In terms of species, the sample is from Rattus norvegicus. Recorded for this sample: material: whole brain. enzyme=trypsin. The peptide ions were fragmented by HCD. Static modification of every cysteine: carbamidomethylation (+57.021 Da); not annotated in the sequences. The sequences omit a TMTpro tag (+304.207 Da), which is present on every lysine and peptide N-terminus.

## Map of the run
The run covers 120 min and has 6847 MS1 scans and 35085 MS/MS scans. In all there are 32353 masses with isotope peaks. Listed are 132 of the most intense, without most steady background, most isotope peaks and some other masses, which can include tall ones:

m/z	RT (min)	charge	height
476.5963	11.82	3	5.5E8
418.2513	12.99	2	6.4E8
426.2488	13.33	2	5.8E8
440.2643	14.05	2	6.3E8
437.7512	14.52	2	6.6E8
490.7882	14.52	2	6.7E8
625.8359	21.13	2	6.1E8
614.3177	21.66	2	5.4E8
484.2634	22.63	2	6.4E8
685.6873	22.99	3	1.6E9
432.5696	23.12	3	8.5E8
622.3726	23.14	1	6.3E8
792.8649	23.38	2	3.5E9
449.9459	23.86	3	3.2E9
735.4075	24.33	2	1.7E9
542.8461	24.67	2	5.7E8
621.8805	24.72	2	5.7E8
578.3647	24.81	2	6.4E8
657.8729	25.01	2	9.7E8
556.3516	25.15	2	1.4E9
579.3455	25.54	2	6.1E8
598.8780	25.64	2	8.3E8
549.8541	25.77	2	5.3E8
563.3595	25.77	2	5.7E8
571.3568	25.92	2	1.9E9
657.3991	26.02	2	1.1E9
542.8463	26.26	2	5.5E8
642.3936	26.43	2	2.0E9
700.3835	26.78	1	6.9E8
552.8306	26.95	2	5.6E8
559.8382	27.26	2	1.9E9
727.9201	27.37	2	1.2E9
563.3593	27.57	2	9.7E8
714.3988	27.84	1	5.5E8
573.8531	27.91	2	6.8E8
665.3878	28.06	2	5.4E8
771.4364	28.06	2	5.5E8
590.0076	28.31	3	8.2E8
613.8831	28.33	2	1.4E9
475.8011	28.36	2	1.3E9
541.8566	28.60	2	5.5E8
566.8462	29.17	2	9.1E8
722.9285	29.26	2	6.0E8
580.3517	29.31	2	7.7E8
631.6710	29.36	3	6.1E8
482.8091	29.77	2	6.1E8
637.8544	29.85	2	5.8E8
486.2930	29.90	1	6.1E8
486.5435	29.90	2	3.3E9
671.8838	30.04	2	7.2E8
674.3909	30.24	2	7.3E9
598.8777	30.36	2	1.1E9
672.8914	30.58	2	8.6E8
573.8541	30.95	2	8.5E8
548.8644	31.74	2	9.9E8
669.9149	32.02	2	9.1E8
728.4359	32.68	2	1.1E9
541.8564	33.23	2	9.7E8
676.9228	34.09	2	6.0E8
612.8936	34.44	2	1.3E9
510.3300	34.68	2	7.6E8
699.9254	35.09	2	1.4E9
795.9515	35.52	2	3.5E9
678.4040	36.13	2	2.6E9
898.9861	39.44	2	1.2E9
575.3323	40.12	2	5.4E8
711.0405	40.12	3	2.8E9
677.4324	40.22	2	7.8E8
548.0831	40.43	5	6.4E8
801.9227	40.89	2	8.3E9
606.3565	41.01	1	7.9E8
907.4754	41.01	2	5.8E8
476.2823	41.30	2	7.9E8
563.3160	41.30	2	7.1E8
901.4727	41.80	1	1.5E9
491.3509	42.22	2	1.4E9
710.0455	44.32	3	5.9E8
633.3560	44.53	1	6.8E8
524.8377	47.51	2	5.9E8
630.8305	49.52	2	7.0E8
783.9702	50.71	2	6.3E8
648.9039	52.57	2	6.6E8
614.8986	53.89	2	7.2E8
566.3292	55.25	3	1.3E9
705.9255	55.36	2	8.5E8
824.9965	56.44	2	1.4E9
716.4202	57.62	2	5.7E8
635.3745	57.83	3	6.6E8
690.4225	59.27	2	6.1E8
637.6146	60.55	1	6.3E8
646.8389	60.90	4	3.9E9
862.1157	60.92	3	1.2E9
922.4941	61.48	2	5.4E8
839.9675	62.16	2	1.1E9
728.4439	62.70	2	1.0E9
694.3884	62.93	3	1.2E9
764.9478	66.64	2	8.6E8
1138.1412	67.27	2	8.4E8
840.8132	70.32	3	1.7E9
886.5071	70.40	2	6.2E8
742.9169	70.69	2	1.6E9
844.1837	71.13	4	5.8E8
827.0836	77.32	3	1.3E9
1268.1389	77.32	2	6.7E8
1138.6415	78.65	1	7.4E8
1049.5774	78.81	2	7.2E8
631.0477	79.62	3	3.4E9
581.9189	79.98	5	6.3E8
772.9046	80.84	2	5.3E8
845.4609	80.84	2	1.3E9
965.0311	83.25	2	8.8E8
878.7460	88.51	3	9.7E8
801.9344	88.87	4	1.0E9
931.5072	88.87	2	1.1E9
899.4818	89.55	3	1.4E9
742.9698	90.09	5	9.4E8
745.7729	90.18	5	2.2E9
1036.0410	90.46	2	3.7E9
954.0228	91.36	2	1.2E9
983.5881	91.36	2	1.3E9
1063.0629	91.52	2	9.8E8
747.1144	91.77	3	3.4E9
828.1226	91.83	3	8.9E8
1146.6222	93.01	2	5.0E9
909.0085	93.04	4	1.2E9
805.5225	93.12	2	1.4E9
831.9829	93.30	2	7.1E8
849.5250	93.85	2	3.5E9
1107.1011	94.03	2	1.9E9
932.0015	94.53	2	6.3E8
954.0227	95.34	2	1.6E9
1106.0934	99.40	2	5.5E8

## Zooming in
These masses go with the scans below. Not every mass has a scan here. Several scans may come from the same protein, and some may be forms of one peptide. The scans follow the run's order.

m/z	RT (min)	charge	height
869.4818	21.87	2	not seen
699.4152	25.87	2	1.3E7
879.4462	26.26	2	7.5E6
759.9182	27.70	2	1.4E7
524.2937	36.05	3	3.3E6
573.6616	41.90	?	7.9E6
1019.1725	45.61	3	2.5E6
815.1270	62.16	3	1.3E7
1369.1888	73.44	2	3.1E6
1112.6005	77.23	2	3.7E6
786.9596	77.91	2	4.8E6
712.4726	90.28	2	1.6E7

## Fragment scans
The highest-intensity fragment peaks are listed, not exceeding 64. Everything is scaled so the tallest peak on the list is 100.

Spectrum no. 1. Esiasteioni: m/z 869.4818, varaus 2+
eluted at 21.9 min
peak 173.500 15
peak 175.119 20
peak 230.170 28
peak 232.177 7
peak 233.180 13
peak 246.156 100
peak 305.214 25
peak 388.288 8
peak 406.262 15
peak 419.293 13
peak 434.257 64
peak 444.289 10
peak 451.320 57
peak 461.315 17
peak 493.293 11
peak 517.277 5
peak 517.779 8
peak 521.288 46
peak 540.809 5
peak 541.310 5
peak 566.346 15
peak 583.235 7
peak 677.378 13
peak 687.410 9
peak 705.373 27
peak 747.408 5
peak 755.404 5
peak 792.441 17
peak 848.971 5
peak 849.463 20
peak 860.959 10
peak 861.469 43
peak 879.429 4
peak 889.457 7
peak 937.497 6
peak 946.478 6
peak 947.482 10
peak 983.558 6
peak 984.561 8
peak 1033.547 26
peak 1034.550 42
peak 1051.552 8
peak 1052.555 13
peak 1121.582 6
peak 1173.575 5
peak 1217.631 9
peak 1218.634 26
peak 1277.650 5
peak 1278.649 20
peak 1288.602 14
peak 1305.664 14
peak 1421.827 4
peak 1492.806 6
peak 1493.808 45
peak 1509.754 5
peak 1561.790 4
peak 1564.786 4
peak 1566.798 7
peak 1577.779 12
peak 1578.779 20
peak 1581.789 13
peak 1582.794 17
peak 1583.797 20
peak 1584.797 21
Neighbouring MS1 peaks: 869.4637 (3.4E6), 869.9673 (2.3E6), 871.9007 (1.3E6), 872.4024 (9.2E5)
Fragment matches: 246.156 = y2; 1033.547 = y10-H2O; 305.214 = cleaved tag; 175.119 = y1; 461.315 = b1; 687.410 = b3; 1051.552 = y10; 983.558 = b6; 1492.806 = b11; 517.277 = y10-H2O++; 541.310 = b7++ 13C; 755.404 = y7; 1277.650 = y12; 540.809 = b7++
Possible peptides:
- RPEPAQPPISDAR | 0.99
From: Wiskott-Aldrich syndrome protein family member (Wasf3, A0A8I6G8L2)
Probably mixed in: ESPSPSGPEDK, charge 2, m/z 869.46; its peaks: 451.320 = y1; 521.288 = b2; 566.346 = y2; 705.373 = b4; 792.441 = y4; 849.463 = y5; 889.457 = b6; 946.478 = b7; 1217.631 = y9

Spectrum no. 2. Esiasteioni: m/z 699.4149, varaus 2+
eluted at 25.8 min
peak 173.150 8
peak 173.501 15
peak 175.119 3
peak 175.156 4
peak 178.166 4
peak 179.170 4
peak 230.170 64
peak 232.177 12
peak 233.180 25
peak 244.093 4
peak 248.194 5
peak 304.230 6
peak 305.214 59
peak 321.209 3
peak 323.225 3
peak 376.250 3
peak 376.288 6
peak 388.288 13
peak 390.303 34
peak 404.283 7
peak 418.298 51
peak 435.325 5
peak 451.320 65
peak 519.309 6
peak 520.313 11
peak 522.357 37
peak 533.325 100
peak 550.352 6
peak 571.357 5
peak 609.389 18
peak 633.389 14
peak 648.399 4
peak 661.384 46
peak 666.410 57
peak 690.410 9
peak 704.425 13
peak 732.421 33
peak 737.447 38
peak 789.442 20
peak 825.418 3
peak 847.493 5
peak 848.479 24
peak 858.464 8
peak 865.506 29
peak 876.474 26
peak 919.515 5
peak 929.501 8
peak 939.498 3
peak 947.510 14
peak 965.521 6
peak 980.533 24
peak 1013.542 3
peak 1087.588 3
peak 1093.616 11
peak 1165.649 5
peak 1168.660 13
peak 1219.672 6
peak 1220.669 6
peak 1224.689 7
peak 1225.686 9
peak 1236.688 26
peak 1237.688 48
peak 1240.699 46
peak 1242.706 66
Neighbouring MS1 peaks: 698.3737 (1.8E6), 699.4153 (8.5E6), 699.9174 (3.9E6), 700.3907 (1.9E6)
Fragment matches: 533.325 = b2; 451.320 = y1; 305.214 = cleaved tag; 666.410 = y4; 418.298 = b1; 661.384 = b3; 737.447 = y5; 522.357 = y2; 390.303 = a1; 732.421 = b4; 865.506 = y6; 876.474 = b6; 980.533 = y7; 848.479 = y6-NH3; 789.442 = b5; 609.389 = y3; 947.510 = b7; 633.389 = a3; 704.425 = a4; 690.410 = parent-H2O++; 929.501 = b7-H2O; 858.464 = b6-H2O; 919.515 = a7; 847.493 = y6-H2O; 648.399 = y4-H2O; 244.093 = DQ internal
Possible peptides:
- LDQAGSAK | 0.99
From: Wiskott-Aldrich syndrome protein family member (Wasf3, A0A8I6G8L2)

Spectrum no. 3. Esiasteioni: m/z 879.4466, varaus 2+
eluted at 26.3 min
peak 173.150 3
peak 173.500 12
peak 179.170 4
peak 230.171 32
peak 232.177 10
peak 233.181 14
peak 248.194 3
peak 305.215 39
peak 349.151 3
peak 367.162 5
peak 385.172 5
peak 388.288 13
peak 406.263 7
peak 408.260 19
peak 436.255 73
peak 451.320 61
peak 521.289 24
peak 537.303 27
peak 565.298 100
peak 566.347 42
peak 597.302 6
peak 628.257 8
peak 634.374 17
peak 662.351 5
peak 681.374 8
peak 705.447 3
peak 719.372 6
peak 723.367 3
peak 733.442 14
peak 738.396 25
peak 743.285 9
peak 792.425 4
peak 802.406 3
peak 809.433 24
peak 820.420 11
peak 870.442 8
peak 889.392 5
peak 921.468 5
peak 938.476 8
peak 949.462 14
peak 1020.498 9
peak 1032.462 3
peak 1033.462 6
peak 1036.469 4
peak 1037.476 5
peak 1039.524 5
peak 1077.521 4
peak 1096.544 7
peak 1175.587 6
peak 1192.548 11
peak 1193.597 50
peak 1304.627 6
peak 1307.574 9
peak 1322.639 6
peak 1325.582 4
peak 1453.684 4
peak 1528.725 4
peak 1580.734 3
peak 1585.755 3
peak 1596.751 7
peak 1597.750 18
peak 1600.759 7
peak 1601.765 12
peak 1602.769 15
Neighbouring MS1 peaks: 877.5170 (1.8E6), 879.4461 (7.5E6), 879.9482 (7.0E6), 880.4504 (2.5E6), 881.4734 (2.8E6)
Fragment matches: 565.298 = b2; 436.255 = b1; 451.320 = y1; 1193.597 = y9; 566.347 = y2; 305.215 = cleaved tag; 537.303 = a2; 738.396 = y4; 809.433 = y5; 408.260 = a1; 949.462 = b6; 1192.548 = b9; 820.420 = b5; 1307.574 = b10; 1020.498 = b7; 938.476 = y6; 870.442 = parent-H2O++; 681.374 = y3; 1096.544 = y8; 597.302 = y9++; 1175.587 = y9-H2O; 719.372 = b4; 1322.639 = y10; 1304.627 = y10-H2O; 1039.524 = y7; 921.468 = a6; 662.351 = b3; 385.172 = EPGT internal; 792.425 = a5; 1077.521 = b8; 802.406 = b5-H2O
Possible peptides:
- MEPGTEAGDDK | 0.99
From: RCG63141 (Chd9nb, A6KD87)

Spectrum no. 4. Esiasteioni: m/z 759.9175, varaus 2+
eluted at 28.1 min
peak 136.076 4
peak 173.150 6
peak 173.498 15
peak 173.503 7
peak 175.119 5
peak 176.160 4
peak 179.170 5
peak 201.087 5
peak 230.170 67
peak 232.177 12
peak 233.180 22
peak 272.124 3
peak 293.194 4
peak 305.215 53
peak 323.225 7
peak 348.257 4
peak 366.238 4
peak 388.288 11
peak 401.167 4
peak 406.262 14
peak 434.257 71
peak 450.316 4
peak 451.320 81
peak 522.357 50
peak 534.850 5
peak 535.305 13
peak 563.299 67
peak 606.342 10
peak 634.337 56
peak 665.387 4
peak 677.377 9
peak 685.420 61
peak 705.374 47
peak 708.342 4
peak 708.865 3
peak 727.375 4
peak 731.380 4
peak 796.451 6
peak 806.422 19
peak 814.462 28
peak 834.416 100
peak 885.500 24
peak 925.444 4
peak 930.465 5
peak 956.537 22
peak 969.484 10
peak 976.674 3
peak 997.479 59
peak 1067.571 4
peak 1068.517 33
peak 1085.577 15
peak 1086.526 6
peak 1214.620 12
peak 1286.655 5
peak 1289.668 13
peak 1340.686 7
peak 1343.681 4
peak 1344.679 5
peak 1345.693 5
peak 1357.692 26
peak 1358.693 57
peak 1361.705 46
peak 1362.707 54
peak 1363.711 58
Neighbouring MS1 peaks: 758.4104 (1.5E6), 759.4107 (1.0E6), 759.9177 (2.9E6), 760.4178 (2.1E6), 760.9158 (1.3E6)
Fragment matches: 834.416 = b5; 451.320 = y1; 434.257 = b1; 563.299 = b2; 685.420 = y3; 997.479 = b6; 634.337 = b3; 305.215 = cleaved tag; 522.357 = y2; 705.374 = b4; 1068.517 = b7; 814.462 = y4; 885.500 = y5; 956.537 = y6; 806.422 = a5; 1085.577 = y7; 406.262 = a1; 535.305 = a2; 969.484 = a6; 606.342 = a3; 677.377 = a4; 796.451 = y4-H2O; 201.087 = EA internal; 1067.571 = y7-H2O; 136.076 = imm Y; 401.167 = EAAE internal; 272.124 = EAA internal
Possible peptides:
- EEAAEYAK | 0.99
From: Small ribosomal subunit protein eS6 (Rps6, P62755)

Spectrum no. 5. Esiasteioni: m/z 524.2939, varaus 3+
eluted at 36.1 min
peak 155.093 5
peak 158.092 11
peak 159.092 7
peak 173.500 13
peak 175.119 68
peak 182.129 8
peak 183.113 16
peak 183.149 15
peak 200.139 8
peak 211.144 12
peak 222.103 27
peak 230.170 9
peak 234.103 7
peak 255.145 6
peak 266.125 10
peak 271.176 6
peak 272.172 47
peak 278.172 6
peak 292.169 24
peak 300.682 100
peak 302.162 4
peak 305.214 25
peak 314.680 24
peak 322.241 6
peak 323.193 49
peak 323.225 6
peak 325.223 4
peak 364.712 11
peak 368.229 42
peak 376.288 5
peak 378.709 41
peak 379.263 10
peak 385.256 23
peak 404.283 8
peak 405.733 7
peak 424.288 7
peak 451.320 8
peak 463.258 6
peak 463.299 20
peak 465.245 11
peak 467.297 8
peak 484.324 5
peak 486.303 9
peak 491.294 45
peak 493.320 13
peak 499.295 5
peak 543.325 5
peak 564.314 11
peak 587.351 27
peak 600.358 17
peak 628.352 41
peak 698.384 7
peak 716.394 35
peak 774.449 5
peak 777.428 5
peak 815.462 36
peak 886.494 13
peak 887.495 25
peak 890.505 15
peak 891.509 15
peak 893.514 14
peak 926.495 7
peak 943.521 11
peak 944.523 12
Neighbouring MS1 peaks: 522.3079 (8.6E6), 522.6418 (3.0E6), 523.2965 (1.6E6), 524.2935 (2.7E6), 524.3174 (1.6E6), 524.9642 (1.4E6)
Fragment matches: 175.119 = y1; 491.294 = b1; 368.229 = y3-NH3; 628.352 = b2; 378.709 = b3++; 815.462 = y7; 716.394 = y6; 587.351 = y5; 305.214 = cleaved tag; 314.680 = b2++; 385.256 = y3; 463.299 = a1; 600.358 = a2; 183.149 = PL-CO internal; 944.523 = y8 13C; 211.144 = PL internal; 943.521 = y8; 158.092 = y1-NH3; 266.125 = HQ internal; 486.303 = y4; 926.495 = y8-NH3; 159.092 = imm W; 698.384 = y6-H2O; 271.176 = y2-NH3; 463.258 = y8-H2O++
Possible peptides:
- WHQVETTPLR | 0.99
From: Myosin phosphatase Rho interacting protein (Mprip, A0A0G2JUR5)

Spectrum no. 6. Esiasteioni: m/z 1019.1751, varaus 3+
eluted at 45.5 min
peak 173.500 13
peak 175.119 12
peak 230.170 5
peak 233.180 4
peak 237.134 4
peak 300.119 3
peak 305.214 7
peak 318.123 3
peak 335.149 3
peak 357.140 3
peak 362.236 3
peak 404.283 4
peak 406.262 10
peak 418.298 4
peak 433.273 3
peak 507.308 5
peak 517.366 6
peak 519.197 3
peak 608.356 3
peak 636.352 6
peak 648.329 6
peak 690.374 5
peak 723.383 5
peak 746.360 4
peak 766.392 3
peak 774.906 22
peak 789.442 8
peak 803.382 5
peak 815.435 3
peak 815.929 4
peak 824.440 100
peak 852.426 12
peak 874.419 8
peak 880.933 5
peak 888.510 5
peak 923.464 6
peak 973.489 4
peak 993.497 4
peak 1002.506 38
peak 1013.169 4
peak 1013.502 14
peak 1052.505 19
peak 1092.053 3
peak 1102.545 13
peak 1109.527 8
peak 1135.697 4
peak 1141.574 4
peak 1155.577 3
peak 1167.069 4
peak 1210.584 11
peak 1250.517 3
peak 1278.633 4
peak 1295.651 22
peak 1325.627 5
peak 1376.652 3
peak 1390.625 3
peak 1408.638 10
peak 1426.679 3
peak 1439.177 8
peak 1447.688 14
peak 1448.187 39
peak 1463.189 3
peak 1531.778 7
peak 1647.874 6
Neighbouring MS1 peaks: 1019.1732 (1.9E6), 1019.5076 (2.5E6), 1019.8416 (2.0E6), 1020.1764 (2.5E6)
Fragment matches: 824.440 = y16++; 1002.506 = y20++; 1295.651 = y13; 774.906 = y15++; 1052.505 = b7; 1013.502 = parent-NH3+++; 1102.545 = y22++; 175.119 = y1; 852.426 = b5; 1210.584 = y24++; 1408.638 = b11; 406.262 = b1; 874.419 = y8; 1109.527 = b8; 1531.778 = y15-NH3; 305.214 = cleaved tag; 923.464 = b6; 648.329 = y13++; 636.352 = b3; 1647.874 = y16; 803.382 = y7; 880.933 = b14++; 507.308 = b2; 723.383 = b4; 1325.627 = y26++; 1013.169 = parent-H2O+++; 746.360 = y6; 1167.069 = y23++; 1141.574 = y11; 815.929 = y16-NH3++; 993.497 = y20-H2O++; 1278.633 = y13-NH3; 973.489 = y9; 335.149 = y2; 608.356 = a3; 318.123 = y2-NH3; 357.140 = GPSD internal; 519.197 = y4-NH3; 766.392 = y15-NH3++; 815.435 = y16-H2O++; 1155.577 = b21++; 1390.625 = b11-H2O; 300.119 = PSD internal
Possible peptides:
- TTESEAEGPSDVPRPGPAVAGPLNSCR | 0.99
From: F-box protein 41 (Fbxo41, A0A0G2K9A9)

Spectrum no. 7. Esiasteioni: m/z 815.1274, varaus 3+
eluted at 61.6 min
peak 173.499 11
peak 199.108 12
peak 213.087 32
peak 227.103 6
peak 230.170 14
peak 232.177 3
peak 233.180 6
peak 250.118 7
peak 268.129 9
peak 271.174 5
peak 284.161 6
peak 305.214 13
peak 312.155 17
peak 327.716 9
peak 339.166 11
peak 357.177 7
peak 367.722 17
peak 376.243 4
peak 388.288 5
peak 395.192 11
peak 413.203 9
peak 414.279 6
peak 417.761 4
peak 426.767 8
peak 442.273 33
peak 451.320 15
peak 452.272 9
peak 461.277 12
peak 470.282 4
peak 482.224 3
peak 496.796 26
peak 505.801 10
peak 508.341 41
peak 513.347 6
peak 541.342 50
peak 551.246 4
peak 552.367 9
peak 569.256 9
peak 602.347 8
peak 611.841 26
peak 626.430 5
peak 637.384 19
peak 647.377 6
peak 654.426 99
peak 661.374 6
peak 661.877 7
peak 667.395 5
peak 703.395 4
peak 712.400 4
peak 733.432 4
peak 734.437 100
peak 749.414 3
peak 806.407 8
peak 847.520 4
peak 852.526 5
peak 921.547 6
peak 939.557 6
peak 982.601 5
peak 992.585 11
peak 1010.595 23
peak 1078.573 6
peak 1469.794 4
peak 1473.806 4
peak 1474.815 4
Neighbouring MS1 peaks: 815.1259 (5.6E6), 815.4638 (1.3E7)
Fragment matches: 734.437 = y4; 654.426 = b3; 541.342 = b2; 508.341 = y2; 442.273 = b1; 213.087 = PD internal; 611.841 = b9++; 496.796 = b7-H2O++; 1010.595 = b7; 637.384 = y3; 312.155 = PDV internal; 367.722 = y4++; 451.320 = y1; 305.214 = cleaved tag; 199.108 = PT internal; 461.277 = b6-H2O++; 992.585 = b7-H2O; 505.801 = b7++; 569.256 = PTSAPD internal; 413.203 = PDVT internal; 327.716 = b3++; 602.347 = y9-H2O++; 426.767 = b5++; 661.877 = b10++ 13C; 357.177 = PTSA internal; 939.557 = b6; 661.374 = b10++; 513.347 = a2; 921.547 = b6-H2O; 414.279 = a1; 227.103 = PE internal; 626.430 = a3; 982.601 = a7; 271.174 = b2++; 852.526 = b5; 417.761 = b5-H2O++; 470.282 = b6++; 847.520 = y5; 376.243 = b4++
Possible peptides:
- HVLPTSAPDVTSSLPEGK | 0.99
From: Myosin phosphatase Rho interacting protein (Mprip, A0A0G2JUR5)

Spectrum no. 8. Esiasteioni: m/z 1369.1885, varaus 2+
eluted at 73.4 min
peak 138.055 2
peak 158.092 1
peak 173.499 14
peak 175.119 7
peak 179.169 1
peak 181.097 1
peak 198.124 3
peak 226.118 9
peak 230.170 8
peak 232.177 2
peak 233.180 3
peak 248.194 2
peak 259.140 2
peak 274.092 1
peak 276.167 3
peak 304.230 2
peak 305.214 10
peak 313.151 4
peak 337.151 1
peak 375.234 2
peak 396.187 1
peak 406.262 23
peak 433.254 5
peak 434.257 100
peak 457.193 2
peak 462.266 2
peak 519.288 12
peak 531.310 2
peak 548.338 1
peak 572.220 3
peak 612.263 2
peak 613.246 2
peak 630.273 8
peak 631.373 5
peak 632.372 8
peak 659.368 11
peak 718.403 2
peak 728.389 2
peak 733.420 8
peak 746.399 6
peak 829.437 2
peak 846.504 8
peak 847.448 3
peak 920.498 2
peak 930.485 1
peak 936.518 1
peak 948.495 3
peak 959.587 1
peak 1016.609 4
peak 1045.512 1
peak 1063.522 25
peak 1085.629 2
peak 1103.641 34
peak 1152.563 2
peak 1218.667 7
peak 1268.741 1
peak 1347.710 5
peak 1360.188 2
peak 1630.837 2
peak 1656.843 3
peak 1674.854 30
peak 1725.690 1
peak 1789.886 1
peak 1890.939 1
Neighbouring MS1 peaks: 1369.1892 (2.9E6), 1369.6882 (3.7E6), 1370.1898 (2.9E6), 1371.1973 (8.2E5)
Fragment matches: 434.257 = b1; 1103.641 = y11; 1674.854 = y16; 1063.522 = b7; 406.262 = a1; 519.288 = y5; 659.368 = b3; 305.214 = cleaved tag; 226.118 = PQ internal; 630.273 = PQSTTD internal; 733.420 = y7; 632.372 = y6; 846.504 = y8; 1218.667 = y12; 175.119 = y1; 746.399 = b4; 1347.710 = y13; 631.373 = a3; 313.151 = PQS internal; 1016.609 = y10; 847.448 = b5; 572.220 = PTEED internal; 276.167 = y2; 198.124 = PQ-CO internal; 1656.843 = y16-H2O; 948.495 = b6; 462.266 = y4; 1360.188 = parent-H2O++; 718.403 = a4; 259.140 = y2-NH3; 375.234 = y3; 457.193 = PTEE internal; 531.310 = b2; 829.437 = b5-H2O; 1085.629 = y11-H2O; 1152.563 = y22++; 920.498 = a6; 728.389 = b4-H2O; 959.587 = y9; 1789.886 = y17; 1045.512 = b7-H2O; 1890.939 = y18; 930.485 = b6-H2O; 158.092 = y1-NH3
Possible peptides:
- EPQSTTDPTEEDSGILTLGSVTR | 0.99
From: Myosin phosphatase Rho interacting protein (Mprip, A0A0G2JUR5)

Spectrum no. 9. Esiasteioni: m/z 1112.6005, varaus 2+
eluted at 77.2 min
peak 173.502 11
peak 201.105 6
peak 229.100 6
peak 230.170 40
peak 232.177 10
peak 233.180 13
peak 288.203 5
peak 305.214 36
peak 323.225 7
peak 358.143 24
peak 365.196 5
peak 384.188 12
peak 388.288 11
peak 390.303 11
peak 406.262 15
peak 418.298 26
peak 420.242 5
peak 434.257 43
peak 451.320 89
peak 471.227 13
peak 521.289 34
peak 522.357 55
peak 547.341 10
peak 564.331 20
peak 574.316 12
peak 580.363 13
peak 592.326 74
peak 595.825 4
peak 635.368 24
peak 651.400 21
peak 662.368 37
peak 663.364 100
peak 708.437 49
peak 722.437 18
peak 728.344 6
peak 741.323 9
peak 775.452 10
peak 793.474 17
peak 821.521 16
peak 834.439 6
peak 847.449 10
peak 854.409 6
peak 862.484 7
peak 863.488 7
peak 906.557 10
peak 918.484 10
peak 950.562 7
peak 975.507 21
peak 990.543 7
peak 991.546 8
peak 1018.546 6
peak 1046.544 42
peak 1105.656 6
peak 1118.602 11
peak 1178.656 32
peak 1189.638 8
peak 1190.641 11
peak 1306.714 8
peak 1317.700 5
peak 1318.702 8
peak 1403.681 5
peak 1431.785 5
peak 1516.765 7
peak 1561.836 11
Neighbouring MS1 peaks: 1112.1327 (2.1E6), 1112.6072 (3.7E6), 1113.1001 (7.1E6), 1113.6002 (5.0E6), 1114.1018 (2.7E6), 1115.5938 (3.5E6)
Fragment matches: 663.364 = b4; 451.320 = y1; 592.326 = b3; 522.357 = y2; 708.437 = y3; 434.257 = b1; 1046.544 = b9; 305.214 = cleaved tag; 521.289 = b2; 1178.656 = y7; 635.368 = a4; 358.143 = PME internal; 975.507 = b8; 564.331 = a3; 821.521 = y4; 406.262 = a1; 471.227 = PMEI internal; 574.316 = b3-H2O; 384.188 = PSAGA internal; 1561.836 = y12; 847.449 = b6; 918.484 = b7; 1306.714 = y9; 1516.765 = b13; 950.562 = y5; 728.344 = PMEIWA internal; 1018.546 = a9; 201.105 = PM-CO internal; 229.100 = PM internal; 1403.681 = b12
Possible peptides:
- ESAAPSAGAPMEIWAK | 0.99
From: Myosin phosphatase Rho interacting protein (Mprip, A0A0G2JUR5)
Probably mixed in: IEDLSQQAQLAAAEK, charge 2, m/z 1112.13; its peaks: 547.341 = b2; 580.363 = y2; 651.400 = y3; 662.368 = b3; 722.437 = y4; 775.452 = b4; 793.474 = y5; 862.484 = b5; 906.557 = y6; 990.543 = b6; 1105.656 = y8; 1118.602 = b7; 1189.638 = b8; 1317.700 = b9

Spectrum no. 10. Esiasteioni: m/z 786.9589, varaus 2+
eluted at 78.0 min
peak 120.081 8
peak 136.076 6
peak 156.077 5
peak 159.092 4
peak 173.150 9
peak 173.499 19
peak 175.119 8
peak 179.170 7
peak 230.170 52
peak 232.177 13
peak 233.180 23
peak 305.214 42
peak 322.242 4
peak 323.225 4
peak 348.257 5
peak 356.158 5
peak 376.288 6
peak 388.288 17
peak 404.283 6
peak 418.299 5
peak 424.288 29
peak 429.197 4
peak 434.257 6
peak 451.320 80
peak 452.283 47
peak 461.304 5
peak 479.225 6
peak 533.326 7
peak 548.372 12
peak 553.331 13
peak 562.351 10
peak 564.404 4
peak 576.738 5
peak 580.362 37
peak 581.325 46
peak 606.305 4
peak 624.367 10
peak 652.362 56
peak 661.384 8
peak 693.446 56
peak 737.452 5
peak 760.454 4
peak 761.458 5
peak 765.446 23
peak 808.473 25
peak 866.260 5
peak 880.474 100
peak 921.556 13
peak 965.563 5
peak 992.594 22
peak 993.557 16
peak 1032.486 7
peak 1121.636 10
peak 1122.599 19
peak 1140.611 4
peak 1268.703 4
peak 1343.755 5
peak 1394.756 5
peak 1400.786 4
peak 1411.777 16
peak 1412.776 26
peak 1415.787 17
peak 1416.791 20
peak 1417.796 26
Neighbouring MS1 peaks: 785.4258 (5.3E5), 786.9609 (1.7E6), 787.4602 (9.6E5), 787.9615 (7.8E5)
Fragment matches: 880.474 = b5; 451.320 = y1; 693.446 = y3; 652.362 = b3; 452.283 = b1; 581.325 = b2; 305.214 = cleaved tag; 580.362 = y2; 424.288 = a1; 808.473 = y4; 765.446 = b4; 992.594 = y6; 1122.599 = b7; 993.557 = b6; 553.331 = a2; 921.556 = y5; 1121.636 = y7; 562.351 = y2-H2O; 624.367 = a3; 120.081 = imm F; 965.563 = a6; 737.452 = a4; 429.197 = EALD internal
Possible peptides:
- FEALDIEK | 0.99
From: Myosin phosphatase Rho interacting protein (Mprip, A0A0G2JUR5)

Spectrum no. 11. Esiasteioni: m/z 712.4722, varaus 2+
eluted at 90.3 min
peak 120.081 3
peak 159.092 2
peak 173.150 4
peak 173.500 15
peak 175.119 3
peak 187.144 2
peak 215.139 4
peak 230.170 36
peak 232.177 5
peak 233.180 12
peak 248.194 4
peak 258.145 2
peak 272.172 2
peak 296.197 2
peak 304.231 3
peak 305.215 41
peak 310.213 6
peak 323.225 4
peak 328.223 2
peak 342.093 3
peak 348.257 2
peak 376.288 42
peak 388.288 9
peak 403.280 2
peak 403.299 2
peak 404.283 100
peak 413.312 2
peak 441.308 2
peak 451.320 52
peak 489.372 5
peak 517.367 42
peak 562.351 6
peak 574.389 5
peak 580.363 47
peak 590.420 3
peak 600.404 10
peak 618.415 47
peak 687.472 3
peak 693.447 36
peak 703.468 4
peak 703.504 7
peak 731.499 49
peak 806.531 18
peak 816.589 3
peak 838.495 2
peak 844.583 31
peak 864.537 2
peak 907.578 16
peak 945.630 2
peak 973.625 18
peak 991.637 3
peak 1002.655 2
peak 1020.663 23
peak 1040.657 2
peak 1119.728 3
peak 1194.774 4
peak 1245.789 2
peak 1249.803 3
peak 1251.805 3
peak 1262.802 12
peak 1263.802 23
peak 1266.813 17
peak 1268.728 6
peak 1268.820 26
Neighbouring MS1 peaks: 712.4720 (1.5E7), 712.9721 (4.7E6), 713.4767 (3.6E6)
Fragment matches: 404.283 = b1; 451.320 = y1; 731.499 = b4; 618.415 = b3; 580.363 = y2; 517.367 = b2; 376.288 = a1; 305.215 = cleaved tag; 693.447 = y3; 844.583 = b5; 1020.663 = y6; 973.625 = b6; 806.531 = y4; 907.578 = y5; 600.404 = b3-H2O; 703.504 = a4; 310.213 = ITL-H2O internal; 562.351 = y2-H2O; 489.372 = a2; 703.468 = parent-H2O++; 215.139 = IT internal; 590.420 = a3; 816.589 = a5; 328.223 = ITL internal; 187.144 = IT-CO internal; 945.630 = a6; 441.308 = ITLI internal; 1002.655 = y6-H2O
Possible peptides:
- VITLIEK | 0.60
- VLTLIEK | 0.40
The I/L forms fit the peaks equally well.
From: Myosin phosphatase Rho interacting protein (Mprip, A0A0G2JUR5)

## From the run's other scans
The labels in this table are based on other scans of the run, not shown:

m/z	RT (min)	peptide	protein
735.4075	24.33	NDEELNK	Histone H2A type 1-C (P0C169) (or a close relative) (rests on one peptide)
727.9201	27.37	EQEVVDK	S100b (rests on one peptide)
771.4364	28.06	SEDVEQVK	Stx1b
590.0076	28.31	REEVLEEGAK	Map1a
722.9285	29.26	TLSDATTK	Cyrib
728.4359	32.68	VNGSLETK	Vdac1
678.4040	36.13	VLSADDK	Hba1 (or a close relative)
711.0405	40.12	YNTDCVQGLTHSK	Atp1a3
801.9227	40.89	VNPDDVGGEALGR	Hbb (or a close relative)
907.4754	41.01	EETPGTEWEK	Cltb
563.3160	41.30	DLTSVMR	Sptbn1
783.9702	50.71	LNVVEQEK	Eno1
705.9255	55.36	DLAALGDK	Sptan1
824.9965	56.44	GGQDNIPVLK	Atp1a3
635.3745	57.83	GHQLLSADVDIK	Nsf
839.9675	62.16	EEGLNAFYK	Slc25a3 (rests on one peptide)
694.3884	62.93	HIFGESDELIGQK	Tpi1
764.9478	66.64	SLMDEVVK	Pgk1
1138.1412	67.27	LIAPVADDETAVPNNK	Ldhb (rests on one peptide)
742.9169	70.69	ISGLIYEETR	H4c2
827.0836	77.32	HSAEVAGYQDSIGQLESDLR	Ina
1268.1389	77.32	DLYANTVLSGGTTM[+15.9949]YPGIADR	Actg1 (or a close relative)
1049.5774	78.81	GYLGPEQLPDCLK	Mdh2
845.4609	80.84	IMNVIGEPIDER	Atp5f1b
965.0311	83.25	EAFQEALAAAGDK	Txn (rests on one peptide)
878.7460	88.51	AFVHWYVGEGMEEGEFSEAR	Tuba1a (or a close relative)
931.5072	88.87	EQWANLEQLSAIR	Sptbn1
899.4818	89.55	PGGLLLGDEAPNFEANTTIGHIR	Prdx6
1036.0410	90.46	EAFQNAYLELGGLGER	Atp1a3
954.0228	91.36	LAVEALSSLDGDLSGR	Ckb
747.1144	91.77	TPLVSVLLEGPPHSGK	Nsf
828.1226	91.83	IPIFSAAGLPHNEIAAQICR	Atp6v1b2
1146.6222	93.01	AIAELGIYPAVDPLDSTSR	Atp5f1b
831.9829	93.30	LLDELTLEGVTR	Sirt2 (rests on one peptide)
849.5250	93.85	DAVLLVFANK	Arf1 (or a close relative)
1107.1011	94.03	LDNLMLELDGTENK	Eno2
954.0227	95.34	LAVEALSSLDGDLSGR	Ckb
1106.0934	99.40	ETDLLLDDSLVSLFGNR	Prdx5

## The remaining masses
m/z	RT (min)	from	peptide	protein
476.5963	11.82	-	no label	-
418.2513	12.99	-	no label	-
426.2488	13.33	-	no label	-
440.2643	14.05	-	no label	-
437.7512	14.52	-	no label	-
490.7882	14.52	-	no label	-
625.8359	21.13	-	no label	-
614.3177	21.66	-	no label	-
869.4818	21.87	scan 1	RPEPAQPPISDAR	Wasf3
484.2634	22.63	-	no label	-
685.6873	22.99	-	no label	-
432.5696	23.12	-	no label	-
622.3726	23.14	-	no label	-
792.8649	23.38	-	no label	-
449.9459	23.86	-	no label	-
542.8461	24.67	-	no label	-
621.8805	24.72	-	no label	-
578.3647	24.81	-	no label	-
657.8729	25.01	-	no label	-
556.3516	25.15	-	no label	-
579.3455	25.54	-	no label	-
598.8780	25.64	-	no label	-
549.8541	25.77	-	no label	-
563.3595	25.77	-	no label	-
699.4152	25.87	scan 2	LDQAGSAK	Wasf3
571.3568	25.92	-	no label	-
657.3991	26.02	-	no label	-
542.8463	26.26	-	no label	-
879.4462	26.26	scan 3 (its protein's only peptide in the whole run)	MEPGTEAGDDK	Chd9nb (rests on one peptide)
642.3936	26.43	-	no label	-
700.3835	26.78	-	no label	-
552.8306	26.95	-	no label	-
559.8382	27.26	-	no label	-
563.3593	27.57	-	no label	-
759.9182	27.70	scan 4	EEAAEYAK	Rps6
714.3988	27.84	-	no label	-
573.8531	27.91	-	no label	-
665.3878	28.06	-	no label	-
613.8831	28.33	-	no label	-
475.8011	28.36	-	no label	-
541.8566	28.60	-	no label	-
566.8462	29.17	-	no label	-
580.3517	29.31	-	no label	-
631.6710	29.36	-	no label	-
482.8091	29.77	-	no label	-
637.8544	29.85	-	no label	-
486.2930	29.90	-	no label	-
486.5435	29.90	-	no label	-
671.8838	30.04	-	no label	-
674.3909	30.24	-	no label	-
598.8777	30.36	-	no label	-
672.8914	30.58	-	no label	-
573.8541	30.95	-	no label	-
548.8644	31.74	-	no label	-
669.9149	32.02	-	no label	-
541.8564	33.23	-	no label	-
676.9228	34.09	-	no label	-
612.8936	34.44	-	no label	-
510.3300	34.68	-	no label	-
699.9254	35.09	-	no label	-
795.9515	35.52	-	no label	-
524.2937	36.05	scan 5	WHQVETTPLR	Mprip
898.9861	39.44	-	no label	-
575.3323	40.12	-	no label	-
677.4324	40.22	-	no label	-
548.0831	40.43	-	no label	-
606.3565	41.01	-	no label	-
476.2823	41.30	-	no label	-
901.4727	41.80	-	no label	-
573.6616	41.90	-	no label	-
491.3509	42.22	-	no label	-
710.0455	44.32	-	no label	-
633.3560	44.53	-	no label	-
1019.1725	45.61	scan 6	TTESEAEGPSDVPRPGPAVAGPLNSCR	Fbxo41
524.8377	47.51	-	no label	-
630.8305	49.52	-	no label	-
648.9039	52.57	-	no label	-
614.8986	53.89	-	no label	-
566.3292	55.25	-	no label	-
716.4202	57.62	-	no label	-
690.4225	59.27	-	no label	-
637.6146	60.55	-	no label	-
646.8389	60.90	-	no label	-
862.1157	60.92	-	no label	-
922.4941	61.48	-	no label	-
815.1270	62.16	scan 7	HVLPTSAPDVTSSLPEGK	Mprip
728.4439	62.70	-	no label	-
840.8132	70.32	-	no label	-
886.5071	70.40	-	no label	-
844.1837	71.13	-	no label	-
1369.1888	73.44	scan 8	EPQSTTDPTEEDSGILTLGSVTR	Mprip
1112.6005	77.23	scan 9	ESAAPSAGAPMEIWAK	Mprip
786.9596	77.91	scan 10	FEALDIEK	Mprip
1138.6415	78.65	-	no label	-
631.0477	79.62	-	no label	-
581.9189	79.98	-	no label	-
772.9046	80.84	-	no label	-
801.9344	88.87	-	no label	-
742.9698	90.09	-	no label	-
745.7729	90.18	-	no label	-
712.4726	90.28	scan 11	VITLIEK (I or L uncertain)	Mprip
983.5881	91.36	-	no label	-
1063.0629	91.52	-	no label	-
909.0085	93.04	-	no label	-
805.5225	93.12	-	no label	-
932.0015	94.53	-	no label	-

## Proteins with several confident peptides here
- Scans 1 and 2: 2 peptides of Wiskott-Aldrich syndrome protein family member (Wasf3, A0A8I6G8L2). These scans cover residues 222-229 and 426-438 of its 499 residues.
- Scans 5, 7, 8, 9, 10 and 11: 6 peptides of Myosin phosphatase Rho interacting protein (Mprip, A0A0G2JUR5). These scans cover residues 430-437, 603-620, 762-771, 1233-1255, 1607-1622 and 1907-1913 of its 2428 residues.